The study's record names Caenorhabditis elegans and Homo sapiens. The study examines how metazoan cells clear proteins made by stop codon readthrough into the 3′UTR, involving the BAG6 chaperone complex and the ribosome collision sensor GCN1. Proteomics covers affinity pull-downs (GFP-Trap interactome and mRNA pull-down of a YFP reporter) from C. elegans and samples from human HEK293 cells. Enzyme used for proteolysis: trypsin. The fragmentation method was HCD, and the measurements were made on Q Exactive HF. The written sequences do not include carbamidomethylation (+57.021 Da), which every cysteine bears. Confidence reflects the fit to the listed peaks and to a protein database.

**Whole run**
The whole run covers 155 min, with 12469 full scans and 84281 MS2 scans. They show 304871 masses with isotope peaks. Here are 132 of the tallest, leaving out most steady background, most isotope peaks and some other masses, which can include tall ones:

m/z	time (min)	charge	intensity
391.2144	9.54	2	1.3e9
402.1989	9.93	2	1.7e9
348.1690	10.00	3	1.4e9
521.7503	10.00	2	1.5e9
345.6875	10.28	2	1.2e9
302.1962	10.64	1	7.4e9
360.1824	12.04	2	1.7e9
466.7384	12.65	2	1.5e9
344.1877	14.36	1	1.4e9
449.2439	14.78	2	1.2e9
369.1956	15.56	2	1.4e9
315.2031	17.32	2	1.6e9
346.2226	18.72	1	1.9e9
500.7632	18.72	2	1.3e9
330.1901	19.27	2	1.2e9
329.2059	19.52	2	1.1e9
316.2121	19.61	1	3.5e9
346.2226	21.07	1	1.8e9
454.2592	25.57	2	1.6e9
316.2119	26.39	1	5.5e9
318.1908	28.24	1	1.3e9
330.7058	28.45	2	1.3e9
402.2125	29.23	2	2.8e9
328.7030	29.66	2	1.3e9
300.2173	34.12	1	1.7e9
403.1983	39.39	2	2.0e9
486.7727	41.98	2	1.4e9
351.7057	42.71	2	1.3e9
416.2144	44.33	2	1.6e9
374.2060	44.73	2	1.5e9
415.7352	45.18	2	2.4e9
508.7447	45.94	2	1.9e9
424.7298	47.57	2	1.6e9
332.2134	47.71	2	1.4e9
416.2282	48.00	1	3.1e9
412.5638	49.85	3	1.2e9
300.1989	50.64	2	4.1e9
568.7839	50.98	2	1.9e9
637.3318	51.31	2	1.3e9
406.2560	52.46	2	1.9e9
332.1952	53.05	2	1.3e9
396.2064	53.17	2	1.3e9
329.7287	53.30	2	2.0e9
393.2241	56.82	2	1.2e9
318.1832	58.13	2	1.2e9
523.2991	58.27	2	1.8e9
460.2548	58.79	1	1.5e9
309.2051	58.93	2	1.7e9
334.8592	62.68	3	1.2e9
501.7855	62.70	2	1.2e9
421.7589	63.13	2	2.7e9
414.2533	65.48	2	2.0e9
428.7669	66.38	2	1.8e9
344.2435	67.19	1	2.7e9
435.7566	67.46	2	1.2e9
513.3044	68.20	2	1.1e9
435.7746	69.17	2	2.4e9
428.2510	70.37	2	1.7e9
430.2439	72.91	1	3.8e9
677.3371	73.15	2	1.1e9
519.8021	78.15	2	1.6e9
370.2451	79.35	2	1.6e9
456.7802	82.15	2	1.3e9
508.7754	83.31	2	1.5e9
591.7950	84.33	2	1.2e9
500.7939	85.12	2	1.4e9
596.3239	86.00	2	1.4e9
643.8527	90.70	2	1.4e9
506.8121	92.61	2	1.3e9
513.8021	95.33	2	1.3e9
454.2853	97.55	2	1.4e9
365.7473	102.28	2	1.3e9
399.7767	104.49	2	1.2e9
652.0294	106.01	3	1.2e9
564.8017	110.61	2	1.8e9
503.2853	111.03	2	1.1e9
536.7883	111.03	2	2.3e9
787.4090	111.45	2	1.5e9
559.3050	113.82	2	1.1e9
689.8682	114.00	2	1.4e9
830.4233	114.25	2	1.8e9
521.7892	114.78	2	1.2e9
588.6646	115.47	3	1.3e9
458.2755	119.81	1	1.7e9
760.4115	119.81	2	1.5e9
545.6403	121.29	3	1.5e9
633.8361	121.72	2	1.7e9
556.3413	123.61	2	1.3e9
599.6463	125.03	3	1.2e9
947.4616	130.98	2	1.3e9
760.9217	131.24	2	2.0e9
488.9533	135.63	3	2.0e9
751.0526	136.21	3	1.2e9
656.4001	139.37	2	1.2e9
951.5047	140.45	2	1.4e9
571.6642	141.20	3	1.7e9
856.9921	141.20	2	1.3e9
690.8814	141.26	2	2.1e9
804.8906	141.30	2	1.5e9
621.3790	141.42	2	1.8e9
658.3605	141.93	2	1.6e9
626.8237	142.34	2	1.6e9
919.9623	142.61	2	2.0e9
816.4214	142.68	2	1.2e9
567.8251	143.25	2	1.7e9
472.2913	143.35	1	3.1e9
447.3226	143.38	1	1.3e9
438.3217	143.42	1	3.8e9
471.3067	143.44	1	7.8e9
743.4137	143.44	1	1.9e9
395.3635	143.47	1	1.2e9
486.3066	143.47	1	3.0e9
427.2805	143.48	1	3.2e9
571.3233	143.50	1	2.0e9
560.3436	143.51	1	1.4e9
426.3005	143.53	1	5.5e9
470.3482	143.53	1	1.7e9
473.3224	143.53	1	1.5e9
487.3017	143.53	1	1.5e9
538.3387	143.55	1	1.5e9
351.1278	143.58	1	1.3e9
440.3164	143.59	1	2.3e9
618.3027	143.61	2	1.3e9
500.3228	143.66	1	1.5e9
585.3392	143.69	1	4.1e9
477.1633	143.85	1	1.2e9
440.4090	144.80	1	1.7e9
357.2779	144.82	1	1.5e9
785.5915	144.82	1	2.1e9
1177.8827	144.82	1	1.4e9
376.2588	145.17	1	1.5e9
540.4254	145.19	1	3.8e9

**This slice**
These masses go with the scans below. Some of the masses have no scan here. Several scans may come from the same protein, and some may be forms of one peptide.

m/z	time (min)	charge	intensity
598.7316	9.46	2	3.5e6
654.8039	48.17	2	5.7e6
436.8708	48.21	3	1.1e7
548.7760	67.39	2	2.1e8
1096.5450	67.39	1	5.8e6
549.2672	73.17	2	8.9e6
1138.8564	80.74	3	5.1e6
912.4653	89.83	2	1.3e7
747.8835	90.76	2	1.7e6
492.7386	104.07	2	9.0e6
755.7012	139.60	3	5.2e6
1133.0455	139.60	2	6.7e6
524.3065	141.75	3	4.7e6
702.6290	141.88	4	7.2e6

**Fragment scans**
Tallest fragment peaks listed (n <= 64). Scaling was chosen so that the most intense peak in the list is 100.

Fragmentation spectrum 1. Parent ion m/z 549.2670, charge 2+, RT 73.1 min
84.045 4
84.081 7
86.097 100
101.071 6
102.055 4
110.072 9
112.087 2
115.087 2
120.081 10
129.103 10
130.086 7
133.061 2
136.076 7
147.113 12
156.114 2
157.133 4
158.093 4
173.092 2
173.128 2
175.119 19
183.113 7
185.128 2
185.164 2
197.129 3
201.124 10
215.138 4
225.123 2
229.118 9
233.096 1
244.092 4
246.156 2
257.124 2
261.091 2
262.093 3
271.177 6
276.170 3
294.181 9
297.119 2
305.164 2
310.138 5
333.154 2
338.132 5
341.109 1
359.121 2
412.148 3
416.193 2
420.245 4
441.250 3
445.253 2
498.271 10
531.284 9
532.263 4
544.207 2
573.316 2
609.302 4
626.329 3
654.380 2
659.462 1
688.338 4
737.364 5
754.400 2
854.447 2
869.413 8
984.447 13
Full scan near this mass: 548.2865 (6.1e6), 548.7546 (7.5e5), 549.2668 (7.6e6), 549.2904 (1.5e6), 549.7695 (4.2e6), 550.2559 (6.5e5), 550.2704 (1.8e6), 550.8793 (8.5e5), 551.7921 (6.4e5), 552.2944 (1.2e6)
Peptide matches: {"IN[+0.9840]DQQGFFK": "secure"}
From: Cytochrome c oxidase subunit 4 (CELE_F36A2.7, P90860)
Annotation: immonium Q-NH3 (84.045), immonium K-NH3 (84.081), immonium L/I (86.097), immonium Q (101.071), immonium F (120.081), y1-H2O (129.103), y1-NH3 (130.086), y1 (147.113), a2 (201.124), b2 (229.118), internal-DQ (244.092), internal-QQ (257.124), y2-H2O (276.170), y2 (294.181), internal-QGF (333.154), internal-N[+0.9840]DQ (359.121), y3 (441.250), y4 (498.271), y5-NH3 (609.302), y5 (626.329), y6-NH3 (737.364), y7 (869.413), y8 (984.447)

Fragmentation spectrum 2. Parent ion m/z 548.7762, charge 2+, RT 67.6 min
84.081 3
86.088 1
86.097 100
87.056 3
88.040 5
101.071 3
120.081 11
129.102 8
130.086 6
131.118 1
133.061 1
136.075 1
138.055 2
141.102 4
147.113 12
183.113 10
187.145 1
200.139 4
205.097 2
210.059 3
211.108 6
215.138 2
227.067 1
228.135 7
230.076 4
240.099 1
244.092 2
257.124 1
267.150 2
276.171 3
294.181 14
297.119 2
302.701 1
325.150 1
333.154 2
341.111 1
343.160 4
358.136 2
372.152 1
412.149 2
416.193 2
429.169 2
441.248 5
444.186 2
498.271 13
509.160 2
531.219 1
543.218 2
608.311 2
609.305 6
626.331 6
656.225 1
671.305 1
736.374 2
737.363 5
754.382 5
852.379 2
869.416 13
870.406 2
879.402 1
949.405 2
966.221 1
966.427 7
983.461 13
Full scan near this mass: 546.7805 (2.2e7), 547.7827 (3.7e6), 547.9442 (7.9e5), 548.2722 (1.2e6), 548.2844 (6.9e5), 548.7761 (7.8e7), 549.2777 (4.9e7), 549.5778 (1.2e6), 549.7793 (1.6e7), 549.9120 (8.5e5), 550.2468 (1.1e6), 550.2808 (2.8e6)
Relative to scan 1, this peptide measures about 0.98 Da lighter. Recurring here: scan 1's y1, y2, y3, y4, y5 and y7. Shifted by that mass: that scan's b2 to 228.135, y8 to 983.461.
Peptide matches: {"INDQQGFFK": "secure"}
From: Cytochrome c oxidase subunit 4 (CELE_F36A2.7, P90860)
Annotation: immonium K-NH3 (84.081), immonium L/I (86.097), immonium N (87.056), immonium D (88.040), immonium Q (101.071), immonium F (120.081), y1-H2O (129.102), y1-NH3 (130.086), y1 (147.113), a2 (200.139), internal-GF (205.097), b2-NH3 (211.108), b2 (228.135), internal-ND (230.076), internal-DQ (244.092), internal-QQ (257.124), y2-H2O (276.171), y2 (294.181), b3-H2O (325.150), internal-QGF (333.154), b3 (343.160), internal-NDQ (358.136), internal-DQQ (372.152), y3 (441.248), y4 (498.271), y5-NH3 (609.305), y5 (626.331), y6-NH3 (737.363), y6 (754.382), y7 (869.416), y8-NH3 (966.427), y8 (983.461)

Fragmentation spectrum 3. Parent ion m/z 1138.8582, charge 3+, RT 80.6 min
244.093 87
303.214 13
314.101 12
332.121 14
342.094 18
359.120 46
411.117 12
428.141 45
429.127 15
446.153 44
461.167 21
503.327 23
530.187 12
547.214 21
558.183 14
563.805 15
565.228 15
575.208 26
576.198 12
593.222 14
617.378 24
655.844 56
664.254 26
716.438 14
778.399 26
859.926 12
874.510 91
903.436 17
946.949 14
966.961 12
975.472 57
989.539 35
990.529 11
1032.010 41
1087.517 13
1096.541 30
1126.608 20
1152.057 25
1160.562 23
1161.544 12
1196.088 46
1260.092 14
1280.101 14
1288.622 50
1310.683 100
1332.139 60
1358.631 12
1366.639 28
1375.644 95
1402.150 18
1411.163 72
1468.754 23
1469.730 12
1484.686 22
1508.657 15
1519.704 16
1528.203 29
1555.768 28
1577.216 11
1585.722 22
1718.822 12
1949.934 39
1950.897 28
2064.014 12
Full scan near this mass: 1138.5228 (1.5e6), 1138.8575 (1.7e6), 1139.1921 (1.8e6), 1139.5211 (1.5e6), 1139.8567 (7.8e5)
Peptide matches: none found

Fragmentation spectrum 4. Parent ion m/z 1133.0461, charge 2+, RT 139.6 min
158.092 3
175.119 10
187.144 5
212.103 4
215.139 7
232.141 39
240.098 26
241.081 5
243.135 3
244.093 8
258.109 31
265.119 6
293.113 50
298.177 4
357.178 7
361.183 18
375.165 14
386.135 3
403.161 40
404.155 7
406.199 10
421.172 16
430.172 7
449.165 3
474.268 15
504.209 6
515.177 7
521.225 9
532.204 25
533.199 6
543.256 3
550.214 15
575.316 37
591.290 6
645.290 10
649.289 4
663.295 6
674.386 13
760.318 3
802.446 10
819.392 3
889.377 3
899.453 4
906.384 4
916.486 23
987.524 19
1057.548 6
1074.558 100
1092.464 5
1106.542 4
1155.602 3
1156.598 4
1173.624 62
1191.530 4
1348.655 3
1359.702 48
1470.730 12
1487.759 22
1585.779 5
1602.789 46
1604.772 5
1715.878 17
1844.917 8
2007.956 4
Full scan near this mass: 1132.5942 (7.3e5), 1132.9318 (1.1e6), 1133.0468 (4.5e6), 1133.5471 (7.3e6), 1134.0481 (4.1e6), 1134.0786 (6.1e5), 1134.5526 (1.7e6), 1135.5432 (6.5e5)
Peptide matches: {"EQYEIDQWVSANQVTLEGR": "secure"}
From: RNA helicase (ddx-17, Q9XUW5)
Annotation: y1-NH3 (158.092), y1 (175.119), internal-TL-CO (187.144), internal-TL (215.139), y2 (232.141), b2-H2O (240.098), b2-NH3 (241.081), internal-EI (243.135), internal-DQ (244.093), b2 (258.109), internal-YE-CO (265.119), internal-YE (293.113), internal-IDQ (357.178), y3 (361.183), b3-H2O (403.161), internal-YEI (406.199), b3 (421.172), internal-DQW (430.172), y4 (474.268), internal-YEID (521.225), b4-H2O (532.204), internal-IDQW (543.256), b4 (550.214), y5 (575.316), b5-H2O (645.290), b5 (663.295), y6 (674.386), b6-H2O (760.318), y7 (802.446), y8-NH3 (899.453), b7 (906.384), y8 (916.486), y9 (987.524), y10 (1074.558), b8 (1092.464), y11-NH3 (1156.598), y11 (1173.624), b9 (1191.530), y12 (1359.702), y13-NH3 (1470.730), y13 (1487.759), y14 (1602.789), y15 (1715.878), y16 (1844.917)

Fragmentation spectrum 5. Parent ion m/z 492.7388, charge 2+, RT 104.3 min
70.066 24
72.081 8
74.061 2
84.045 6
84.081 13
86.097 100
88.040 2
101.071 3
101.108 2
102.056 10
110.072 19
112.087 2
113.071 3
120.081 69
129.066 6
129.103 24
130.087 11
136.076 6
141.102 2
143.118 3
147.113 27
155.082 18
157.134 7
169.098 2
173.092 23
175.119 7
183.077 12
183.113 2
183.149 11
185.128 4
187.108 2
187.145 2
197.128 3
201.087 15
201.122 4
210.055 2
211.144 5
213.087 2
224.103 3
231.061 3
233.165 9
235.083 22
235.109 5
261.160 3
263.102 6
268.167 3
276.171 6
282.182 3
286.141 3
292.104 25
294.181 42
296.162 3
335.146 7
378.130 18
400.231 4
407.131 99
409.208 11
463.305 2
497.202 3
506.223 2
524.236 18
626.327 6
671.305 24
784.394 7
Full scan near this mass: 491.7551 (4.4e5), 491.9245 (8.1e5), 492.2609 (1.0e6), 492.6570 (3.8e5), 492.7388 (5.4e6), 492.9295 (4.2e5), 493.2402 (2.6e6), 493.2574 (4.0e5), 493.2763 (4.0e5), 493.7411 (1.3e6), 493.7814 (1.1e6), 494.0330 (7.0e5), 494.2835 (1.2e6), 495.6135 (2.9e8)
Peptide matches: {"EALFDDFK": "secure"}
From: Monoglyceride lipase faah-4 (faah-4, Q9U217)
Annotation: immonium E-H2O (84.045), immonium K-NH3 (84.081), immonium L/I (86.097), immonium D (88.040), immonium K (101.108), a1 (102.056), immonium F (120.081), y1-H2O (129.103), y1-NH3 (130.087), y1 (147.113), internal-AL-CO (157.134), a2 (173.092), b2-H2O (183.077), internal-AL (185.128), b2 (201.087), internal-DD (231.061), internal-LF-CO (233.165), internal-FD-CO (235.109), internal-LF (261.160), internal-FD (263.102), y2-H2O (276.171), y2 (294.181), b3-H2O (296.162), internal-FDD (378.130), y3 (409.208), y4-H2O (506.223), y4 (524.236), y5 (671.305), y6 (784.394)

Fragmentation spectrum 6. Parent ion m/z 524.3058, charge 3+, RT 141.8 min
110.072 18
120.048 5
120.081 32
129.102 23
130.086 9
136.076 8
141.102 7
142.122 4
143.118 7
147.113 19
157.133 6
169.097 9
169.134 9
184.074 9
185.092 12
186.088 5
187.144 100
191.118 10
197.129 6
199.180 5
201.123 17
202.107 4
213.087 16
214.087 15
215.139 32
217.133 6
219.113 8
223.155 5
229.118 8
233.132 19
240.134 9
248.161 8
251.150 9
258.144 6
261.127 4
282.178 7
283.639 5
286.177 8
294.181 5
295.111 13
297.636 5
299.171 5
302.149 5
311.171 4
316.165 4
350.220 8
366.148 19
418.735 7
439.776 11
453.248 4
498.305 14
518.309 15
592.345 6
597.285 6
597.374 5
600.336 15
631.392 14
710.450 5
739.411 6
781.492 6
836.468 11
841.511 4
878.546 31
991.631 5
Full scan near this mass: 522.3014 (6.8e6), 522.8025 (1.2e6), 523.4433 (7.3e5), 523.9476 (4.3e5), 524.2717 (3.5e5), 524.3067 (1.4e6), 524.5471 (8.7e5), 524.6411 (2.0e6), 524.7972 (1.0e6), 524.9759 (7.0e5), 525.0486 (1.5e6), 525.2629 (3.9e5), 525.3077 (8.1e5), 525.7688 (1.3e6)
Peptide matches: {"TLAFM[+15.9949]LPALVHITK": "secure"}
From: RNA helicase (ddx-17, Q9XUW5)
Annotation: immonium H (110.072), immonium F (120.081), y1-H2O (129.102), y1-NH3 (130.086), internal-PA-CO (141.102), y1 (147.113), internal-PA (169.097), a2 (187.144), internal-AF-CO (191.118), b2-H2O (197.129), b2 (215.139), internal-AF (219.113), internal-HI-CO (223.155), internal-M[+15.9949]L-CO (233.132), y2 (248.161), internal-HI (251.150), internal-M[+15.9949]L (261.127), b3 (286.177), internal-FM[+15.9949] (295.111), internal-LVH (350.220), internal-AFM[+15.9949] (366.148), y8^2 (439.776), y4 (498.305), internal-PALVH (518.309), y5 (597.374), internal-PALVHI (631.392), y6 (710.450), y7 (781.492), y8 (878.546), y9 (991.631)

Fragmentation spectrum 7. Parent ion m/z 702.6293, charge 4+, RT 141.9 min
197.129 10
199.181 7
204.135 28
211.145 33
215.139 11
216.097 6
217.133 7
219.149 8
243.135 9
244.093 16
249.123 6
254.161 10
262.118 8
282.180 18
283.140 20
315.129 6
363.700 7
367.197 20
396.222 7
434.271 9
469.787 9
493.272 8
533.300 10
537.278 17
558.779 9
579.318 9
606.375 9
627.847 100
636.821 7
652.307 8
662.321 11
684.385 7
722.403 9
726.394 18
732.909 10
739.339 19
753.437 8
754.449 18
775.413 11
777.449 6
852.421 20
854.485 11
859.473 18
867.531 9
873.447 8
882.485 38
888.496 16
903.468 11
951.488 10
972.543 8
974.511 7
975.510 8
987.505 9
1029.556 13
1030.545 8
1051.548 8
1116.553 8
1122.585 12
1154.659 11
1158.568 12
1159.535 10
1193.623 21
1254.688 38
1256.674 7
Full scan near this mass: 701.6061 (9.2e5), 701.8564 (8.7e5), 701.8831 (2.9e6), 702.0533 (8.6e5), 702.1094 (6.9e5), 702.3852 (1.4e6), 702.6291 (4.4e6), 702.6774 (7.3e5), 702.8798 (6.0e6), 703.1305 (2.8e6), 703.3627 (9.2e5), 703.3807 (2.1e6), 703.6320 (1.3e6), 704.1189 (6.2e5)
Peptide matches: {"GVPRPVFEFNEAPLPGQIHELLYGK": "secure"}
From: RNA helicase (ddx-17, Q9XUW5)
Annotation: y2 (204.135), internal-APL (282.180), internal-PGQ (283.140), internal-NEA (315.129), y3 (367.197), internal-LPGQ (396.222), internal-IHEL (493.272), y10^2 (579.318), b6 (606.375), y11^2 (627.847), b11^2 (636.821), internal-PGQIHE (662.321), y12^2 (684.385), y6 (722.403), internal-PRPVFE (726.394), y13^2 (732.909), b7 (753.437), a8 (854.485), y7 (859.473), b8 (882.485), y8 (972.543), b9 (1029.556), y11 (1254.688)

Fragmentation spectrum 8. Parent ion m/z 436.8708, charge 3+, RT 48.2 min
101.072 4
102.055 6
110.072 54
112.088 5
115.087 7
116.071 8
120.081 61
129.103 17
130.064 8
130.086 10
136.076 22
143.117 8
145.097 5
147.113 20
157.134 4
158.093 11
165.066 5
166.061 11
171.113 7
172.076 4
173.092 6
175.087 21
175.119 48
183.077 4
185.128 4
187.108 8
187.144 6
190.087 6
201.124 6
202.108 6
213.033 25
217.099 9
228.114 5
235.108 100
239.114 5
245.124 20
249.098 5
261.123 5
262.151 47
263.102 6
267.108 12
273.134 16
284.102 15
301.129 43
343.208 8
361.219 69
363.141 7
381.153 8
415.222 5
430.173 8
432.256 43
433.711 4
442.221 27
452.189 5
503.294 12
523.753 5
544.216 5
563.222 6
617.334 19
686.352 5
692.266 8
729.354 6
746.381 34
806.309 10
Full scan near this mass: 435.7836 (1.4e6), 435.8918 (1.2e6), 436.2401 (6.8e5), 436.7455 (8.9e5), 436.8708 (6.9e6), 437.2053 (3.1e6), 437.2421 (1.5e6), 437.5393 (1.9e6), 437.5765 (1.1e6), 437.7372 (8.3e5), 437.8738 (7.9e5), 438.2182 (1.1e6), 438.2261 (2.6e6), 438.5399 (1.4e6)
Peptide matches: {"DFYHENAAVSR": "secure"}
From: RNA helicase (ddx-17, Q9XUW5)
Annotation: immonium E (102.055), immonium H (110.072), immonium R-NH3 (112.088), immonium F (120.081), immonium Y (136.076), internal-AV-CO (143.117), y1-NH3 (158.093), internal-AV (171.113), y1 (175.119), internal-VS (187.108), a2 (235.108), internal-HE-CO (239.114), y2-NH3 (245.124), internal-HE-H2O (249.098), y2 (262.151), b2 (263.102), internal-HE (267.108), internal-YH-CO (273.134), internal-YH (301.129), y3-H2O (343.208), y3 (361.219), internal-HEN-H2O (363.141), internal-HEN (381.153), b7-H2O^2 (430.173), y4 (432.256), y8-NH3^2 (433.711), y8^2 (442.221), internal-HENA (452.189), y5 (503.294), y9^2 (523.753), internal-YHEN (544.216), b4 (563.222), y6 (617.334), b5 (692.266), y7-NH3 (729.354), y7 (746.381), b6 (806.309)

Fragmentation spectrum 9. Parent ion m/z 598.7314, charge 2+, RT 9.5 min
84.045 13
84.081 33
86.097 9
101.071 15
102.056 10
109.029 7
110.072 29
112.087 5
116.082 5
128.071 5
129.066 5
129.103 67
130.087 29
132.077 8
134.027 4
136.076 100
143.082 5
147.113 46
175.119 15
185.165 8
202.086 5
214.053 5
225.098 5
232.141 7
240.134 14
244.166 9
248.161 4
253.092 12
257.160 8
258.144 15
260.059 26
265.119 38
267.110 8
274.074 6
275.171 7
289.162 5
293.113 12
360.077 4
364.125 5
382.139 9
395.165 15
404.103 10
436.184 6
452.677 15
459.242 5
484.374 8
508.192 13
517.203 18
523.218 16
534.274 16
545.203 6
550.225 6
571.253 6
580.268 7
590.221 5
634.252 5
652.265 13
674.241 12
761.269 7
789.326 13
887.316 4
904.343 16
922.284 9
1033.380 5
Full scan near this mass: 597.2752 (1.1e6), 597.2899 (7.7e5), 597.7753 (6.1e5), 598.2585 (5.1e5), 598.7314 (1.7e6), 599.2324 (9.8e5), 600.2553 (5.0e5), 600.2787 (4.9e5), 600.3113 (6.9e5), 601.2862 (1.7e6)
Peptide matches: {"YEDHESCQ[+0.9840]K": "favoured"}
From: Eukaryotic translation initiation factor 4E-2 (ife-2, Q21693) (or a close relative), if the peptide is right
Annotation: immonium E-H2O (84.045), immonium K-NH3 (84.081), immonium E (102.056), immonium H (110.072), y1-H2O (129.103), y1-NH3 (130.087), immonium Y (136.076), y1 (147.113), internal-DH-CO (225.098), internal-DH (253.092), y2-H2O (258.144), a2 (265.119), internal-HE (267.110), b2 (293.113), internal-EDH-H2O (364.125), internal-EDH (382.139), y6^2 (395.165), y3 (436.184), y7^2 (452.677), y8-H2O^2 (508.192), y8^2 (517.203), y4 (523.218), b4 (545.203), precursor-NH3^2 (590.221), y5-H2O (634.252), y5 (652.265), b5 (674.241), b6 (761.269), y6 (789.326), y7-NH3 (887.316), y7 (904.343), y8 (1033.380)

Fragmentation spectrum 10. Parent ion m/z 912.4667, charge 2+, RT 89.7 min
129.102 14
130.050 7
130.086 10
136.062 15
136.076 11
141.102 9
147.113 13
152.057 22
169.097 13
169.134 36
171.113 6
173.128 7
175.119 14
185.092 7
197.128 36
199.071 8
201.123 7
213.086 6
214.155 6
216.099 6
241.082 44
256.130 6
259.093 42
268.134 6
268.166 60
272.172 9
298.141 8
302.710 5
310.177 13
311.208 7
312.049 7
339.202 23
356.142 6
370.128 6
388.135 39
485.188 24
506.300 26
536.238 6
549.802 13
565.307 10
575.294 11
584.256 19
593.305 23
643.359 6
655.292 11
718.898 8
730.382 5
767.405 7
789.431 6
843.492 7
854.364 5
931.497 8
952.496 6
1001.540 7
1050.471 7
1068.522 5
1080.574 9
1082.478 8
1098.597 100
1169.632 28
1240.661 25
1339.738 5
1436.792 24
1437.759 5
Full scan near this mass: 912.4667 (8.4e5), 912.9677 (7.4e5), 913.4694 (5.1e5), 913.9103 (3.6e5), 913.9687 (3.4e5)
Peptide matches: {"[+42.0106]-SEEPVAAPGTISHPVYK": "secure"}
From: Eukaryotic translation initiation factor 4E-2 (ife-2, Q21693)
Annotation: y1-H2O (129.102), b1 (130.050), y1-NH3 (130.086), immonium Y (136.076), internal-AP-CO (141.102), y1 (147.113), internal-AP (169.097), internal-PV-CO (169.134), internal-VA (171.113), internal-IS-CO (173.128), internal-PV (197.128), internal-IS (201.123), b2-H2O (241.082), internal-PGT (256.130), b2 (259.093), internal-PVA (268.166), y2 (310.177), internal-PVAA (339.202), internal-EEP (356.142), b3-H2O (370.128), b3 (388.135), b4 (485.188), y4 (506.300), y10^2 (549.802), b5 (584.256), internal-PGTISH (593.305), y5 (643.359), b6 (655.292), y14^2 (718.898), y6 (730.382), y9 (1001.540), y10-H2O (1080.574), y10 (1098.597), y11 (1169.632), y12 (1240.661), y13 (1339.738), y14 (1436.792)

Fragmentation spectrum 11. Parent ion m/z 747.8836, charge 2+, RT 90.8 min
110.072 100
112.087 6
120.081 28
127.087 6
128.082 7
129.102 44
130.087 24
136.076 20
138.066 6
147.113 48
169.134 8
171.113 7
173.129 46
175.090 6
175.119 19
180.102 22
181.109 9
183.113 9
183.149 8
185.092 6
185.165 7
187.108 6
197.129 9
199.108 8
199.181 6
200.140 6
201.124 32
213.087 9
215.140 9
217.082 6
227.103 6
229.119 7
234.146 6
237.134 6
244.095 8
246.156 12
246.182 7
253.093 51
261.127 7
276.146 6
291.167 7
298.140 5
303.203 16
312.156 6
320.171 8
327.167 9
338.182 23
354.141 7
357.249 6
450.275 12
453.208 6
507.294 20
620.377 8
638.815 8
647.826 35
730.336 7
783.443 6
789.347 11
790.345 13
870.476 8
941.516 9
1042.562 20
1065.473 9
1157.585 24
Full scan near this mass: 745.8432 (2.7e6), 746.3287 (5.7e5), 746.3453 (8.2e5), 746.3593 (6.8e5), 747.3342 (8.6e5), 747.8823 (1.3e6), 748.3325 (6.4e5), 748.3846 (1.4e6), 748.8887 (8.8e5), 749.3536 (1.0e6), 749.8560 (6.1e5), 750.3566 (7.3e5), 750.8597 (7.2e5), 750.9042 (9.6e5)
Peptide matches: {"TVHDTASYLGFGVK": "secure"}
From: EGF-like domain-containing protein (CELE_Y51F10.3, Q8WTJ9)
Annotation: immonium H (110.072), immonium F (120.081), y1-H2O (129.102), y1-NH3 (130.087), immonium Y (136.076), y1 (147.113), internal-LG (171.113), a2 (173.129), b2-H2O (183.113), b2 (201.124), internal-DT (217.082), internal-VH (237.134), y2 (246.182), internal-HD (253.093), y3 (303.203), b3-H2O (320.171), b3 (338.182), internal-HDT (354.141), y4 (450.275), b4 (453.208), y5 (507.294), y6 (620.377), y12-H2O^2 (638.815), y12^2 (647.826), y7 (783.443), y8 (870.476), y9 (941.516), y10 (1042.562), y11 (1157.585)

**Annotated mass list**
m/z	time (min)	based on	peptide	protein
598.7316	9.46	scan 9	YEDHESCQ[+0.9840]K (uncertain)	ife-2 (or a close relative), if the peptide is right
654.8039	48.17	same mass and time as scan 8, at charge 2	DFYHENAAVSR	ddx-17
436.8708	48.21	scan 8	DFYHENAAVSR	ddx-17
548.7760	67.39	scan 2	INDQQGFFK	Cytochrome c oxidase subunit 4 (P90860)
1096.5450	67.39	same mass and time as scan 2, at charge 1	INDQQGFFK	Cytochrome c oxidase subunit 4 (P90860)
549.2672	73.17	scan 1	IN[+0.9840]DQQGFFK	Cytochrome c oxidase subunit 4 (P90860)
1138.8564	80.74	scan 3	not assigned	-
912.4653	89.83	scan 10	[+42.0106]-SEEPVAAPGTISHPVYK	ife-2
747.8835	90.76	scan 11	TVHDTASYLGFGVK	EGF-like domain-containing protein (Q8WTJ9)
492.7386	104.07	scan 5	EALFDDFK	faah-4
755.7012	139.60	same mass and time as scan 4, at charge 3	EQYEIDQWVSANQVTLEGR	ddx-17
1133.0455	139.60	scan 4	EQYEIDQWVSANQVTLEGR	ddx-17
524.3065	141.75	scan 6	TLAFM[+15.9949]LPALVHITK	ddx-17
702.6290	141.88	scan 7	GVPRPVFEFNEAPLPGQIHELLYGK	ddx-17

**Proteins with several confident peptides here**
- Scans 4, 6, 7 and 8: 4 peptides of RNA helicase (ddx-17, Q9XUW5). These scans cover residues 93-103, 105-148 and 180-193 of its 561 residues.